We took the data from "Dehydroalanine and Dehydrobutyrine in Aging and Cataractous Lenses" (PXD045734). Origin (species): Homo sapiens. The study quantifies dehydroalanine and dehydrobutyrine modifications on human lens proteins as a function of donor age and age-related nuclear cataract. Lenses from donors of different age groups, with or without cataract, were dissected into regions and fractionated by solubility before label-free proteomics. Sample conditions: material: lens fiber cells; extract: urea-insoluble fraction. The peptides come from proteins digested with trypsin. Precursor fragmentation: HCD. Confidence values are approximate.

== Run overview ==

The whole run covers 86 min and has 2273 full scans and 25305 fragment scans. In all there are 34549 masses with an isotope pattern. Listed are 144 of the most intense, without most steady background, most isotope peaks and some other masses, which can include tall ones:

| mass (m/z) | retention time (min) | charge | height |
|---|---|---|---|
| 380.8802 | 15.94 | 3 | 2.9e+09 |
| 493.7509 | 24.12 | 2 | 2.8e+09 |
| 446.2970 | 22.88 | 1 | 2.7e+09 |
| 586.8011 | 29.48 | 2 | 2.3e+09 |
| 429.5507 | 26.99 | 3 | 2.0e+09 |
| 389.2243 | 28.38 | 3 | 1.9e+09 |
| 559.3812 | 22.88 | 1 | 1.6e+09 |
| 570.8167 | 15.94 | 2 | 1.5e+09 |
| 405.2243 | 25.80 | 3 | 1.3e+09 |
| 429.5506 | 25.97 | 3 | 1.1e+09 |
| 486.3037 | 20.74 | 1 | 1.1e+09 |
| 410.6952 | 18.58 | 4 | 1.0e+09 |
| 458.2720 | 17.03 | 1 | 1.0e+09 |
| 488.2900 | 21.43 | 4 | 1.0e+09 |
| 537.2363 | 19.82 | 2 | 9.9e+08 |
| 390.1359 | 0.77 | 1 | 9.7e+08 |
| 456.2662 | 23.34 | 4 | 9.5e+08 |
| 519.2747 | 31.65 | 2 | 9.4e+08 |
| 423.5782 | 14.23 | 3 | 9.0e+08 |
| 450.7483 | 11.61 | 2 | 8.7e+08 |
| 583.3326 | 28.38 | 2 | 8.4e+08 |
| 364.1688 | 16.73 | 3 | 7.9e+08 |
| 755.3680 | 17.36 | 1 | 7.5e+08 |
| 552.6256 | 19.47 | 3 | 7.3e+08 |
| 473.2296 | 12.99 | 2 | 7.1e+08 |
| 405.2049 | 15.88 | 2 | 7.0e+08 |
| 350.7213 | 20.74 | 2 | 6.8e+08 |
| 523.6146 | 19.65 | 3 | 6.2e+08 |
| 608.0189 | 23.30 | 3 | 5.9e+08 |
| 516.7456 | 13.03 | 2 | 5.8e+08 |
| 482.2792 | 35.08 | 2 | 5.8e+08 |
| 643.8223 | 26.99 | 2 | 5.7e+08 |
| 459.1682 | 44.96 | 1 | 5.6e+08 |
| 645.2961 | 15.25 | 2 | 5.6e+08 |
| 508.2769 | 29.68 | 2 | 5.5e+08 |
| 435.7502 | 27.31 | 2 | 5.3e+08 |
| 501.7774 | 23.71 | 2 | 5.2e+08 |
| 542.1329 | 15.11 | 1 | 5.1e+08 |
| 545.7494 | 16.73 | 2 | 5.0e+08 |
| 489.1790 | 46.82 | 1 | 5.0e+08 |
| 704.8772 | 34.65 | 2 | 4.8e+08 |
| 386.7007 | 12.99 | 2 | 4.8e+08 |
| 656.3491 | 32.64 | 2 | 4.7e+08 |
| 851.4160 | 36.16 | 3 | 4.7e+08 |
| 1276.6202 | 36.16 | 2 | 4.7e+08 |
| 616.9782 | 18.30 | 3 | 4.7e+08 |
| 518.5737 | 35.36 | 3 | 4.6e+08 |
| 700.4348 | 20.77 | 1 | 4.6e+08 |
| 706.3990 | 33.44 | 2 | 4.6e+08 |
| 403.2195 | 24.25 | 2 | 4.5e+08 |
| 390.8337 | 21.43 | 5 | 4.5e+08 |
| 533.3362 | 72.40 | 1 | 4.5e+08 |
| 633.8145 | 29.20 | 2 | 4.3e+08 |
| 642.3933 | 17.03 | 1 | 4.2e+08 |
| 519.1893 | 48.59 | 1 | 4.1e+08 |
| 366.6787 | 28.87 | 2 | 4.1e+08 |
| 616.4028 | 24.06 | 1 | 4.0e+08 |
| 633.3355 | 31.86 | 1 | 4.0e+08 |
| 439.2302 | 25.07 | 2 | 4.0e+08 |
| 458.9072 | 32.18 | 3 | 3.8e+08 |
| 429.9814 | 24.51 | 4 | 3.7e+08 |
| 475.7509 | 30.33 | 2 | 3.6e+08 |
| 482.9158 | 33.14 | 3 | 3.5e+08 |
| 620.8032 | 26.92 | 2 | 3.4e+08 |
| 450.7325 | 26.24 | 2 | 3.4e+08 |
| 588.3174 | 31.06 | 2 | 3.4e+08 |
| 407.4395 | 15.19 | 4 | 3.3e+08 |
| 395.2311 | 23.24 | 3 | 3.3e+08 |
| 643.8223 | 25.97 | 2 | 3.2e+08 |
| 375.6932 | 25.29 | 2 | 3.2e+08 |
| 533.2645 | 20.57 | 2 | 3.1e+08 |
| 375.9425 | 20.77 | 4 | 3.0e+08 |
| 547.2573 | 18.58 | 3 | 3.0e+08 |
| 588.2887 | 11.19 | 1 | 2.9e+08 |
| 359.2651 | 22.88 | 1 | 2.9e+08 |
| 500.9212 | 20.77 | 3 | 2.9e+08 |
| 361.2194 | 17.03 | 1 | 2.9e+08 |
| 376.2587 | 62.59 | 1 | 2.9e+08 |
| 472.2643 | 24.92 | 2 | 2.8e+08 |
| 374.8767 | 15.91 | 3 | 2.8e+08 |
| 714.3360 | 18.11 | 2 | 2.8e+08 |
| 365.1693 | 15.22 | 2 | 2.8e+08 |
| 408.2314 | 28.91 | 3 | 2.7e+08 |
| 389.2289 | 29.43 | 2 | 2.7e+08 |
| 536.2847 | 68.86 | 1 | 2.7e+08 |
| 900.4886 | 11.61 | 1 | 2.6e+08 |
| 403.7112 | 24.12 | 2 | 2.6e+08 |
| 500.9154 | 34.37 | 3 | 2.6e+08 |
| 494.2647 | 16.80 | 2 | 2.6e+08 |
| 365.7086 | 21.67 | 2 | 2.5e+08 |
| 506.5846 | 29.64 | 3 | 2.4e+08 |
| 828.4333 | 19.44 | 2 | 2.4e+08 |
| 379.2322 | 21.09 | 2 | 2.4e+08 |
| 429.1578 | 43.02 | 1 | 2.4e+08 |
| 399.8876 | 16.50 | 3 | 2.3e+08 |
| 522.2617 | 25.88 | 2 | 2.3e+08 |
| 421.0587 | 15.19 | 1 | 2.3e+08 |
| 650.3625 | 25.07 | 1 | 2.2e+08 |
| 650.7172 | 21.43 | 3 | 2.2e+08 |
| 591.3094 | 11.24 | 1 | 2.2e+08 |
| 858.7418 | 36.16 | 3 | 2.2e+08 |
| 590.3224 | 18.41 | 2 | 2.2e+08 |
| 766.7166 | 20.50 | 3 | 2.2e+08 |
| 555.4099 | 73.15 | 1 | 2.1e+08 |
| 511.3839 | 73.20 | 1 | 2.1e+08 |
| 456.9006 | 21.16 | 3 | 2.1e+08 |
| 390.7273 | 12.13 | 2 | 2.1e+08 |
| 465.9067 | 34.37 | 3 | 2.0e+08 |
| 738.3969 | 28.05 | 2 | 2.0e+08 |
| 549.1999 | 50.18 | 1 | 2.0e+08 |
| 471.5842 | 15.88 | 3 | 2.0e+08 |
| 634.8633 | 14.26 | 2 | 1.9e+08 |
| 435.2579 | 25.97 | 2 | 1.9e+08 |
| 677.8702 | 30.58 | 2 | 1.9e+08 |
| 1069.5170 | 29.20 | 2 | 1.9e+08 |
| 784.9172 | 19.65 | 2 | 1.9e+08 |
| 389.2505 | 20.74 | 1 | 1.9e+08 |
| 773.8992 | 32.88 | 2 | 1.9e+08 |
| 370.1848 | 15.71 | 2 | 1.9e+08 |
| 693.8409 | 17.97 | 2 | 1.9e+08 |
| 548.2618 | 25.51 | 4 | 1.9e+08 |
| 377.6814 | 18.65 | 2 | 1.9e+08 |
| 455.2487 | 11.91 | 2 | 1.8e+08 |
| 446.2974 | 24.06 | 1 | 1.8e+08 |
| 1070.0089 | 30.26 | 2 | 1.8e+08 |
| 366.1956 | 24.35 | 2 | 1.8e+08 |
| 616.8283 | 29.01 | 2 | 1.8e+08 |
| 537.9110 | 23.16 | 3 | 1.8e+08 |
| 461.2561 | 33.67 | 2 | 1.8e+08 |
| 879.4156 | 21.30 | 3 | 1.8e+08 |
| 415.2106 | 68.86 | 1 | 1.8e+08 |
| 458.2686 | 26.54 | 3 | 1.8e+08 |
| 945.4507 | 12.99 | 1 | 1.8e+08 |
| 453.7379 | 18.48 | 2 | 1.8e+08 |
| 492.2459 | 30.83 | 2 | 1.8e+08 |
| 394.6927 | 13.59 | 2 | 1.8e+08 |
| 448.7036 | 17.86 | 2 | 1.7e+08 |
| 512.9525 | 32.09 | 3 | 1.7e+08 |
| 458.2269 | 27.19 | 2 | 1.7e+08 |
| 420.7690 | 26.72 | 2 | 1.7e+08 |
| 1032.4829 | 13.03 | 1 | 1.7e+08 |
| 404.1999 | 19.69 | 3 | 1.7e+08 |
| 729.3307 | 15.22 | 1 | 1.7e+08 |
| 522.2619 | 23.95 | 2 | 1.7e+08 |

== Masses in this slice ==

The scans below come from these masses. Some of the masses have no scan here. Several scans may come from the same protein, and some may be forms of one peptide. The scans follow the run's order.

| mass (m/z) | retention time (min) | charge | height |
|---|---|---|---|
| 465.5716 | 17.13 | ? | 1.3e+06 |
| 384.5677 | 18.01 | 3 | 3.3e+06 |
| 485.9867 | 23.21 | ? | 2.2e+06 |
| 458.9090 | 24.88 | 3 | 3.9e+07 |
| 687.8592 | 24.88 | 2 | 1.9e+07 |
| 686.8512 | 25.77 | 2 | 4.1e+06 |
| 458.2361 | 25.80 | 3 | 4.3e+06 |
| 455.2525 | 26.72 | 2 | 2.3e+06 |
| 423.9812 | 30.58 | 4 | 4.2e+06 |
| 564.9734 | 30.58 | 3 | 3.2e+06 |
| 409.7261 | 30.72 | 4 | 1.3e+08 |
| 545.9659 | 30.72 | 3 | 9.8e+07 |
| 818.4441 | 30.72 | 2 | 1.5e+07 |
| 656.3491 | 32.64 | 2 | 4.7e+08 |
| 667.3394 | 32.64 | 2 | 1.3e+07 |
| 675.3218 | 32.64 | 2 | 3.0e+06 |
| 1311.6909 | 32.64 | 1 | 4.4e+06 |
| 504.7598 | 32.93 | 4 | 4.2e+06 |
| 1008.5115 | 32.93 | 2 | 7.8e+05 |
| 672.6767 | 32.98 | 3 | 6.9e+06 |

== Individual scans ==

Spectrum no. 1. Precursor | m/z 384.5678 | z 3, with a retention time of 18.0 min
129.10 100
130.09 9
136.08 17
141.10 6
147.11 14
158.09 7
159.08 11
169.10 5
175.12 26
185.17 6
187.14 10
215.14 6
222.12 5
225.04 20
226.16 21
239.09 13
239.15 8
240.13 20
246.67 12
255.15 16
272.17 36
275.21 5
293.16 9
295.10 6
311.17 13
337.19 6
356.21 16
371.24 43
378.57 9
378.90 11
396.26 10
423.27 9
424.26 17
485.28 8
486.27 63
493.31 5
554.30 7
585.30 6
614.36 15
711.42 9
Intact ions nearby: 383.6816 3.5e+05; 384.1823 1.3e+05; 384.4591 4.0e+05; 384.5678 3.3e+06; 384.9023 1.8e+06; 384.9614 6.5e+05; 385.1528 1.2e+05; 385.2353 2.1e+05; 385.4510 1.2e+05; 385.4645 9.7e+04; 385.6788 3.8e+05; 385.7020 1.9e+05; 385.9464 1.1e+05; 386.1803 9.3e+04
Ion assignments: 175.12 is y(1) +R, 272.17 is y(2) +P, 371.24 is y(3) +V, 486.27 is y(4) +N[Deamidated], 614.36 is y(5) +K, 711.42 is y(6) +P, 356.21 is y(6)^2, 158.09 is y(1)-17, 255.15 is y(2)-17, 239.15 is b(2)-18, 240.13 is b(2)-17, 311.17 is b(3)-17, 423.27 is b(4)-18, 424.26 is b(4)-17, 378.57 is precursor-18^3, 378.90 is precursor-17^3, 226.16 is internal PK
Top hit: QKALPKN[Deamidated]VPR [98%]

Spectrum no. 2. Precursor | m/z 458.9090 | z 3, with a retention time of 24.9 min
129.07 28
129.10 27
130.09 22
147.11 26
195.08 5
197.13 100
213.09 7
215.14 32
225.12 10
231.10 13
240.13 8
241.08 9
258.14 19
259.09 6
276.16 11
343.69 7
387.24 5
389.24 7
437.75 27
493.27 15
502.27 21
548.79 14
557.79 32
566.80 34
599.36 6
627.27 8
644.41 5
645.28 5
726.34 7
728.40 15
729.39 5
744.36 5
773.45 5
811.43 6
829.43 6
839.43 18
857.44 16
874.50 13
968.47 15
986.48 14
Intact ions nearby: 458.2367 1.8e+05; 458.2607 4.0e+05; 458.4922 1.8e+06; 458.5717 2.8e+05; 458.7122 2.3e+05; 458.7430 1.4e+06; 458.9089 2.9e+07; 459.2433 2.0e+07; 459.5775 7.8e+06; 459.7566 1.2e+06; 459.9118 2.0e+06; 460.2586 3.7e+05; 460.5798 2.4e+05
Ion assignments: 147.11 is y(1) +K, 276.16 is y(2) +E, 389.24 is y(3) +L, 644.41 is y(5) +RV, 773.45 is y(6) +E, 874.50 is y(7) +T, 437.75 is y(7)^2, 502.27 is y(8)^2 +E, 566.80 is y(9)^2 +E, 986.48 is b(8), 129.10 is y(1)-18, 130.09 is y(1)-17, 258.14 is y(2)-18, 493.27 is y(8)-18^2, 557.79 is y(9)-18^2, 225.12 is b(2)-18, 968.47 is b(8)-18, 215.14 is a(2), 213.09 is internal ET-18, 231.10 is internal ET, 241.08 is internal EE-18, 259.09 is internal EE
Top hit: EIEETERVLEK [99%]

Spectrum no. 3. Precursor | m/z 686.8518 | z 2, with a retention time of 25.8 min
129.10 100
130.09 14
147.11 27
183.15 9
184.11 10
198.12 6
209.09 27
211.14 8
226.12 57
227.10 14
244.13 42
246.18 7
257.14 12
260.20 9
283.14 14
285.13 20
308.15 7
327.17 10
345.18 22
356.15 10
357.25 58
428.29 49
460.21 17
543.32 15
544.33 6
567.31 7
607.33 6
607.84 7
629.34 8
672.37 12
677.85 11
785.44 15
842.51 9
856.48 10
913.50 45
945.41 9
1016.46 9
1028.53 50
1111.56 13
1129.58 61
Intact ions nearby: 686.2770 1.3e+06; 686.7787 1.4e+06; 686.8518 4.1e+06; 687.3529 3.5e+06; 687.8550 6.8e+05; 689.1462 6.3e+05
Ion assignments: 147.11 is y(1) +K, 260.20 is y(2) +L, 357.25 is y(3) +P, 428.29 is y(4) +A, 543.32 is y(5) +D, 785.44 is y(7) +LE, 856.48 is y(8) +A, 913.50 is y(9) +G, 1028.53 is y(10) +N[Deamidated], 1129.58 is y(11) +T, 629.34 is y(12)^2 +K, 244.13 is b(2) +DK, 345.18 is b(3) +T, 460.21 is b(4) +N[Deamidated], 945.41 is b(9), 1016.46 is b(10) +A, 129.10 is y(1)-18, 130.09 is y(1)-17, 1111.56 is y(11)-18, 226.12 is b(2)-18, 227.10 is b(2)-17, 327.17 is b(3)-18, 677.85 is precursor-18^2, 183.15 is internal PL-28, 211.14 is internal PL
Top hit: DKTN[Deamidated]GALEDAPLK [99%]

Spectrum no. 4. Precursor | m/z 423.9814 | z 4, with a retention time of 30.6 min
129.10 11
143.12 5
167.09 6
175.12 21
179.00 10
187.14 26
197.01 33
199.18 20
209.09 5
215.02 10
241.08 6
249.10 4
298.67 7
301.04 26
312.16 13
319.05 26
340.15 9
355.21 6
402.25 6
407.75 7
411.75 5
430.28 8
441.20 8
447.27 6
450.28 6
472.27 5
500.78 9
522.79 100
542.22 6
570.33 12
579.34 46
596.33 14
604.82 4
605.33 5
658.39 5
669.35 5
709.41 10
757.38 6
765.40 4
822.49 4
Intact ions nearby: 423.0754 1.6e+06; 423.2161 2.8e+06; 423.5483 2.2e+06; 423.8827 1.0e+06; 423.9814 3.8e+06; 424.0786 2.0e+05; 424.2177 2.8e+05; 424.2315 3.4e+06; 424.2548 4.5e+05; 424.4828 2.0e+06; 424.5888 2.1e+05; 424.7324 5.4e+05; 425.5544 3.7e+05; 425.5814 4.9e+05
Ion assignments: 175.12 is y(1) +R, 402.25 is y(3) +NL, 596.33 is y(4) +H[Carbamidomethyl], 298.67 is y(4)^2, 709.41 is y(5) +L, 355.21 is y(5)^2, 822.49 is y(6) +L, 411.75 is y(6)^2, 447.27 is y(7)^2 +A, 604.82 is y(10)^2 +ADE, 669.35 is y(11)^2 +E, 605.33 is y(10)^2 M+1
Top hit: LNKEADEALLH[Carbamidomethyl]NLR [90%]

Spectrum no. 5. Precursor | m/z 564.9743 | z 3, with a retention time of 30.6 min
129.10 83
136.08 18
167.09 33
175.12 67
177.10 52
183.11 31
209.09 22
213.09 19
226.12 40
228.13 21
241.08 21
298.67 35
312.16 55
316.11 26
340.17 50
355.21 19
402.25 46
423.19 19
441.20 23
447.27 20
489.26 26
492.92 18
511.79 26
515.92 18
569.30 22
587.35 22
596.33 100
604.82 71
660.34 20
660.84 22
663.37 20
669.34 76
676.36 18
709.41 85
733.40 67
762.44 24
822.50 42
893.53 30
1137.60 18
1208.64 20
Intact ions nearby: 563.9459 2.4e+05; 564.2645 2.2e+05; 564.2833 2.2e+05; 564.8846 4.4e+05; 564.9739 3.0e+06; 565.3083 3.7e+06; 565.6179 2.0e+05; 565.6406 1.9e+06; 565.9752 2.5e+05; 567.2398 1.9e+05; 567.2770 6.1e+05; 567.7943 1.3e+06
The same neutral mass as scan 4, at another charge and at about the same time. The peaks in common include scan 4's y(4), y(4)^2, y(5), y(5)^2, y(6), y(7)^2, y(10)^2 and y(11)^2.
Ion assignments: 175.12 is y(1) +R, 402.25 is y(3) +NL, 596.33 is y(4) +H[Carbamidomethyl], 298.67 is y(4)^2, 709.41 is y(5) +L, 355.21 is y(5)^2, 822.50 is y(6) +L, 893.53 is y(7) +A, 447.27 is y(7)^2, 511.79 is y(8)^2 +E, 1137.60 is y(9) +D, 569.30 is y(9)^2, 1208.64 is y(10) +A, 604.82 is y(10)^2, 669.34 is y(11)^2 +E, 733.40 is y(12)^2 +K, 489.26 is y(12)^3, 228.13 is b(2) +LN, 660.34 is y(11)-18^2, 660.84 is y(11)-17^2, 316.11 is internal EAD
Top hit: LNKEADEALLH[Carbamidomethyl]NLR [90%]

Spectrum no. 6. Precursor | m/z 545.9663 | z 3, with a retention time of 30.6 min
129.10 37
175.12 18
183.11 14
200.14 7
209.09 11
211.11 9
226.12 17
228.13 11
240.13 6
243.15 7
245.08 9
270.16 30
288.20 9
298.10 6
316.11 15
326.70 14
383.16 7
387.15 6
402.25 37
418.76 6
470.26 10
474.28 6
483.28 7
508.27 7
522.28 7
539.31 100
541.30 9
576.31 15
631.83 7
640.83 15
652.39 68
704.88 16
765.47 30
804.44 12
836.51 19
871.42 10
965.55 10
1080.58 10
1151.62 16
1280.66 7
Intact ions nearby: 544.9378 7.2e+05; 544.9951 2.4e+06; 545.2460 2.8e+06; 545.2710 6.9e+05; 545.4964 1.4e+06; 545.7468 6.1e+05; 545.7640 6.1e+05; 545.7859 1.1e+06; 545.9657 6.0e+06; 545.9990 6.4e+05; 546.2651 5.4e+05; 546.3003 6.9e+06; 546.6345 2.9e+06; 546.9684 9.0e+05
Compared with scan 4, the neutral mass is about 57.02 Da lighter. Shared peaks include that scan's y(1) and y(3). Moved by the same mass, divided by the ion's charge: that scan's y(4) to 539.31, y(4)^2 to 270.16, y(5) to 652.39, y(5)^2 to 326.70, y(6) to 765.47.
Ion assignments: 175.12 is y(1) +R, 288.20 is y(2) +L, 402.25 is y(3) +N, 539.31 is y(4) +H, 270.16 is y(4)^2, 652.39 is y(5) +L, 326.70 is y(5)^2, 765.47 is y(6) +L, 836.51 is y(7) +A, 418.76 is y(7)^2, 965.55 is y(8) +E, 483.28 is y(8)^2, 1080.58 is y(9) +D, 1151.62 is y(10) +A, 576.31 is y(10)^2, 1280.66 is y(11) +E, 640.83 is y(11)^2, 704.88 is y(12)^2 +K, 470.26 is y(12)^3, 508.27 is y(13)^3 +N, 228.13 is b(2) +LN, 871.42 is b(8), 522.28 is y(4)-17, 474.28 is y(8)-18^2, 631.83 is y(11)-18^2, 211.11 is b(2)-17, 200.14 is a(2), 243.15 is internal NK, 245.08 is internal DE, 298.10 is internal EAD-18, 316.11 is internal EAD, 387.15 is internal ADEA
Top hit: LNKEADEALLHNLR [99%]

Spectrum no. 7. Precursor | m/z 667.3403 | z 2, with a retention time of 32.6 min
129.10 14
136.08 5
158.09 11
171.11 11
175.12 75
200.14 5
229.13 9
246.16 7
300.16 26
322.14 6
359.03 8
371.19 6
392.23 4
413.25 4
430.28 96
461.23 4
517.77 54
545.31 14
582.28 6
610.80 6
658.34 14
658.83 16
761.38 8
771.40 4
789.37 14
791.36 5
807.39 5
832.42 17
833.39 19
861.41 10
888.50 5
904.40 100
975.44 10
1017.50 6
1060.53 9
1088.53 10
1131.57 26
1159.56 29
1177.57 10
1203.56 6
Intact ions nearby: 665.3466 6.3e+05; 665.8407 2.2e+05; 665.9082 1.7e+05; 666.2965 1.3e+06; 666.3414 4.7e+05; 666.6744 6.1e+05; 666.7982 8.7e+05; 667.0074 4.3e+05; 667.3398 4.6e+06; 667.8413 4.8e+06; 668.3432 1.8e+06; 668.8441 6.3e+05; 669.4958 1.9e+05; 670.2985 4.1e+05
Ion assignments: nothing assigned
Top hit: unassigned

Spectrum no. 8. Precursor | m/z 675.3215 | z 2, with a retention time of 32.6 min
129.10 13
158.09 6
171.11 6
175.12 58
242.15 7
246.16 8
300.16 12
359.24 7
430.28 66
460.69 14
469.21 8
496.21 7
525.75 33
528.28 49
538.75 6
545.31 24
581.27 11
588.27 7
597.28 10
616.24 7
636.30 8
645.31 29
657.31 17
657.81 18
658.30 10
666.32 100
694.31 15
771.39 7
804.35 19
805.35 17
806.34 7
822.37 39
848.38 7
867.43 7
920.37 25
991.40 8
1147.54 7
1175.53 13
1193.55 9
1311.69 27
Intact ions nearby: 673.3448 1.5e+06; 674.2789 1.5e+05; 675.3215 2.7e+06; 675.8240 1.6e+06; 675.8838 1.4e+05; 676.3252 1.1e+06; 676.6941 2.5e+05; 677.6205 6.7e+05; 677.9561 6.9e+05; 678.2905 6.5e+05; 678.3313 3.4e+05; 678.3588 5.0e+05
Ion assignments: nothing assigned
Top hit: no confident match

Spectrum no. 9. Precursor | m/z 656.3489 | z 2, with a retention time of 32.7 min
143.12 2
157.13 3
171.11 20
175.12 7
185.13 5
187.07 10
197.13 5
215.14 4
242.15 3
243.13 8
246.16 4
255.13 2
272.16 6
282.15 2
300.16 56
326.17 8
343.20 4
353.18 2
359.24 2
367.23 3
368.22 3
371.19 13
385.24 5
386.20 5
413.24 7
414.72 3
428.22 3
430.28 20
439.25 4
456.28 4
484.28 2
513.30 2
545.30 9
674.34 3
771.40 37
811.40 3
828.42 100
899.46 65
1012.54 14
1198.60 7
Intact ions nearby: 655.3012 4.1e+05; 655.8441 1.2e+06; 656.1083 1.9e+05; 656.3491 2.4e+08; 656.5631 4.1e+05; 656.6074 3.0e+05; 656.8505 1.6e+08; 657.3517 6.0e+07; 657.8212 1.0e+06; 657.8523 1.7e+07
Ion assignments: 175.12 is y(1) +R, 246.16 is y(2) +A, 359.24 is y(3) +L, 430.28 is y(4) +A, 545.30 is y(5) +D, 674.34 is y(6) +E, 771.40 is y(7) +P, 386.20 is y(7)^2, 828.42 is y(8) +G, 414.72 is y(8)^2, 899.46 is y(9) +A, 1012.54 is y(10) +L, 1198.60 is y(12) +GE, 171.11 is b(2) +LG, 300.16 is b(3) +E, 413.24 is b(4) +L, 484.28 is b(5) +A, 811.40 is y(8)-17, 282.15 is b(3)-18, 143.12 is a(2), 272.16 is a(3), 385.24 is a(4), 456.28 is a(5), 157.13 is internal LA-28, 185.13 is internal LA, 187.07 is internal GE, 215.14 is internal EL-28, 242.15 is internal LAG, 243.13 is internal EL, 371.19 is internal GELA
Top hit: LGELAGPEDALAR [99%]

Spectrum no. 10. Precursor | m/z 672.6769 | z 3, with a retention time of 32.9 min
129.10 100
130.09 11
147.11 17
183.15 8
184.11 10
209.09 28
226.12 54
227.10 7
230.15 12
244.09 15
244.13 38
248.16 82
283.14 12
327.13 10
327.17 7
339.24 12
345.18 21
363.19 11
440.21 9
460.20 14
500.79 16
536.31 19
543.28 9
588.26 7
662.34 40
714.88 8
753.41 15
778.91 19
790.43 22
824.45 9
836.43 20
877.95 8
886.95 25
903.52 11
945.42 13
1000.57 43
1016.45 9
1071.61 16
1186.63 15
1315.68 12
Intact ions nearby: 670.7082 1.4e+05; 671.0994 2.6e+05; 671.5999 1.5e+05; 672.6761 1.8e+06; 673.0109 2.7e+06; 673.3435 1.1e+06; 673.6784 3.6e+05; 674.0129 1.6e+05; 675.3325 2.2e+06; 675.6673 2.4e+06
Compared with scan 3, this peptide measures about 643.32 Da heavier. The peaks in common include that scan's b(2), b(3), b(4), b(9), b(10) and y(1). Shifted by that mass: scan 3's y(2) to 903.52 (y(8) here), y(3) to 1000.57 (y(9) here), y(4) to 1071.61 (y(10) here), y(5) to 1186.63 (y(11) here).
Ion assignments: 147.11 is y(1) +K, 248.16 is y(2) +T, 363.19 is y(3) +D, 662.34 is y(6) +GLE, 790.43 is y(7) +K, 903.52 is y(8) +L, 1000.57 is y(9) +P, 500.79 is y(9)^2, 1071.61 is y(10) +A, 536.31 is y(10)^2, 1186.63 is y(11) +D, 1315.68 is y(12) +E, 714.88 is y(13)^2 +L, 778.91 is y(15)^2 +GA, 836.43 is y(16)^2 +N[Deamidated], 886.95 is y(17)^2 +T, 244.13 is b(2) +DK, 345.18 is b(3) +T, 460.20 is b(4) +N[Deamidated], 588.26 is b(6) +GA, 945.42 is b(9) +LED, 1016.45 is b(10) +A, 129.10 is y(1)-18, 130.09 is y(1)-17, 230.15 is y(2)-18, 877.95 is y(17)-18^2, 226.12 is b(2)-18, 227.10 is b(2)-17, 327.17 is b(3)-18, 244.09 is internal N[Deamidated]GA, 339.24 is internal PLK
Top hit: DKTN[Deamidated]GALEDAPLKGLEDTK [99%]

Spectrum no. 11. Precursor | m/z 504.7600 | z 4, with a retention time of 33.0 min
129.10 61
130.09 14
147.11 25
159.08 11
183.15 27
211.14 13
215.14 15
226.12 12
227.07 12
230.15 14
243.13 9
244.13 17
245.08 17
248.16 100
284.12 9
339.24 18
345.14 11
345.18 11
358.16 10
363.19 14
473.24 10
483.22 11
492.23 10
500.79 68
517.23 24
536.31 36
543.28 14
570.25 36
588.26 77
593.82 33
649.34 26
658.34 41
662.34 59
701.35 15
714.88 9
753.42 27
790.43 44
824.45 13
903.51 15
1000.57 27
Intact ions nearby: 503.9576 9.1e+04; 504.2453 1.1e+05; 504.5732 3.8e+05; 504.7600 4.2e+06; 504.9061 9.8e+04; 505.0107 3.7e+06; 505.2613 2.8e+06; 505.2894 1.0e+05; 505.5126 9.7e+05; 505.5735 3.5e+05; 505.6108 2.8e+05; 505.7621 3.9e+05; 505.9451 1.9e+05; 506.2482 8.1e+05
The same neutral mass as scan 10, at another charge and at about the same time. The peaks in common include that scan's y(3), y(6), y(7), y(8), y(9), y(9)^2, y(10)^2 and y(13)^2.
Ion assignments: 147.11 is y(1) +K, 248.16 is y(2) +T, 363.19 is y(3) +D, 492.23 is y(4) +E, 662.34 is y(6) +GL, 790.43 is y(7) +K, 903.51 is y(8) +L, 1000.57 is y(9) +P, 500.79 is y(9)^2, 536.31 is y(10)^2 +A, 593.82 is y(11)^2 +D, 658.34 is y(12)^2 +E, 714.88 is y(13)^2 +L, 244.13 is b(2) +DK, 345.18 is b(3) +T, 517.23 is b(5) +N[Deamidated]G, 588.26 is b(6) +A, 701.35 is b(7) +L, 129.10 is y(1)-18, 130.09 is y(1)-17, 230.15 is y(2)-18, 649.34 is y(12)-18^2, 226.12 is b(2)-18, 570.25 is b(6)-18, 183.15 is internal PL-28, 211.14 is internal PL, 215.14 is internal LE-28, 227.07 is internal ED-18, 243.13 is internal LE, 245.08 is internal ED, 284.12 is internal DAP, 339.24 is internal PLK, 345.14 is internal TN[Deamidated]GA, 358.16 is internal LED
Top hit: DKTN[Deamidated]GALEDAPLKGLEDTK [95%]

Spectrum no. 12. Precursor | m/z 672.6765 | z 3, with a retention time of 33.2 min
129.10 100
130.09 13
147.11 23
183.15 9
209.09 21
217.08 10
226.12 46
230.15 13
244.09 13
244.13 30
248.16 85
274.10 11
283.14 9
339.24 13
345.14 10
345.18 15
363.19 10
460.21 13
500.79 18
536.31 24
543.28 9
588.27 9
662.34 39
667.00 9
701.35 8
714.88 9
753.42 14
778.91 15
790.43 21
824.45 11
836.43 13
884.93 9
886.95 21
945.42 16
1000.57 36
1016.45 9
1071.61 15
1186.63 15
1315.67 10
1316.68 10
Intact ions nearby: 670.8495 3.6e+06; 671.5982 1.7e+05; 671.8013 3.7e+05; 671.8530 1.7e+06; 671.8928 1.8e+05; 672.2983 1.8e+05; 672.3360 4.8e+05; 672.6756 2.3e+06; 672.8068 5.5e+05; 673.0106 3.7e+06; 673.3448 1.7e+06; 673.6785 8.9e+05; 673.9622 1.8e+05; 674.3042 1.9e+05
Same precursor as scan 10 and at about the same time. Shared peaks include that scan's y(10), y(10)^2, y(11), y(12), y(13)^2, y(15)^2, y(16)^2 and y(17)^2.
Ion assignments: 147.11 is y(1) +K, 248.16 is y(2) +T, 363.19 is y(3) +D, 662.34 is y(6) +GLE, 790.43 is y(7) +K, 1000.57 is y(9) +PL, 500.79 is y(9)^2, 1071.61 is y(10) +A, 536.31 is y(10)^2, 1186.63 is y(11) +D, 1315.67 is y(12) +E, 714.88 is y(13)^2 +L, 778.91 is y(15)^2 +GA, 836.43 is y(16)^2 +N[Deamidated], 886.95 is y(17)^2 +T, 244.13 is b(2) +DK, 345.18 is b(3) +T, 460.21 is b(4) +N[Deamidated], 588.27 is b(6) +GA, 701.35 is b(7) +L, 945.42 is b(9) +ED, 1016.45 is b(10) +A, 884.93 is b(17)^2, 129.10 is y(1)-18, 130.09 is y(1)-17, 230.15 is y(2)-18, 226.12 is b(2)-18, 667.00 is precursor-17^3, 217.08 is internal TN[Deamidated], 244.09 is internal N[Deamidated]GA, 274.10 is internal TN[Deamidated]G, 339.24 is internal PLK, 345.14 is internal TN[Deamidated]GA, 1316.68 is y(12) M+1
Top hit: DKTN[Deamidated]GALEDAPLKGLEDTK [99%]

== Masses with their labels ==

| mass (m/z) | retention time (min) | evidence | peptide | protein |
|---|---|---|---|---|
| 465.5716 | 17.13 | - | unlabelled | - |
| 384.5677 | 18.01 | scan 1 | QKALPKN[Deamidated]VPR | BFSP1 |
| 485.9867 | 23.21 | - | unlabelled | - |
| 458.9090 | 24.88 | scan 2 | EIEETERVLEK | BFSP1 |
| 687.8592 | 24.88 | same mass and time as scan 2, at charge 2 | EIEETERVLEK | BFSP1 |
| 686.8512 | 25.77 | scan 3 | DKTN[Deamidated]GALEDAPLK | BFSP1 |
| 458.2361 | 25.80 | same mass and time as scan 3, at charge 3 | DKTN[Deamidated]GALEDAPLK | BFSP1 |
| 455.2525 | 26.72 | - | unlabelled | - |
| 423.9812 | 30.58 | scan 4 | LNKEADEALLH[Carbamidomethyl]NLR | BFSP1 |
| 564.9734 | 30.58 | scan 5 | LNKEADEALLH[Carbamidomethyl]NLR | BFSP1 |
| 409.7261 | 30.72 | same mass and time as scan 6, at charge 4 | LNKEADEALLHNLR | BFSP1 |
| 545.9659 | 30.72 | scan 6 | LNKEADEALLHNLR | BFSP1 |
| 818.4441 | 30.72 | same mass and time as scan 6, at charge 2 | LNKEADEALLHNLR | BFSP1 |
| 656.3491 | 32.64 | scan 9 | LGELAGPEDALAR | BFSP1 |
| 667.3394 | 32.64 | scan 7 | unlabelled | - |
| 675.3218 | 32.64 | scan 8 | unlabelled | - |
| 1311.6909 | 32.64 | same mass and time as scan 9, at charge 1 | LGELAGPEDALAR | BFSP1 |
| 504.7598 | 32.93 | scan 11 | DKTN[Deamidated]GALEDAPLKGLEDTK | BFSP1 |
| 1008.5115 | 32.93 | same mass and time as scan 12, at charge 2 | DKTN[Deamidated]GALEDAPLKGLEDTK | BFSP1 |
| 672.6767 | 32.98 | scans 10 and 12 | DKTN[Deamidated]GALEDAPLKGLEDTK | BFSP1 |

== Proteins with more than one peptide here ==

- Scans 1, 2, 3, 4, 5, 6, 9, 10, 11 and 12: 6 peptides of Filensin (BFSP1, Q12934). These scans cover residues 78-90, 144-157, 277-287, 363-372 and 380-398 of its 665 residues.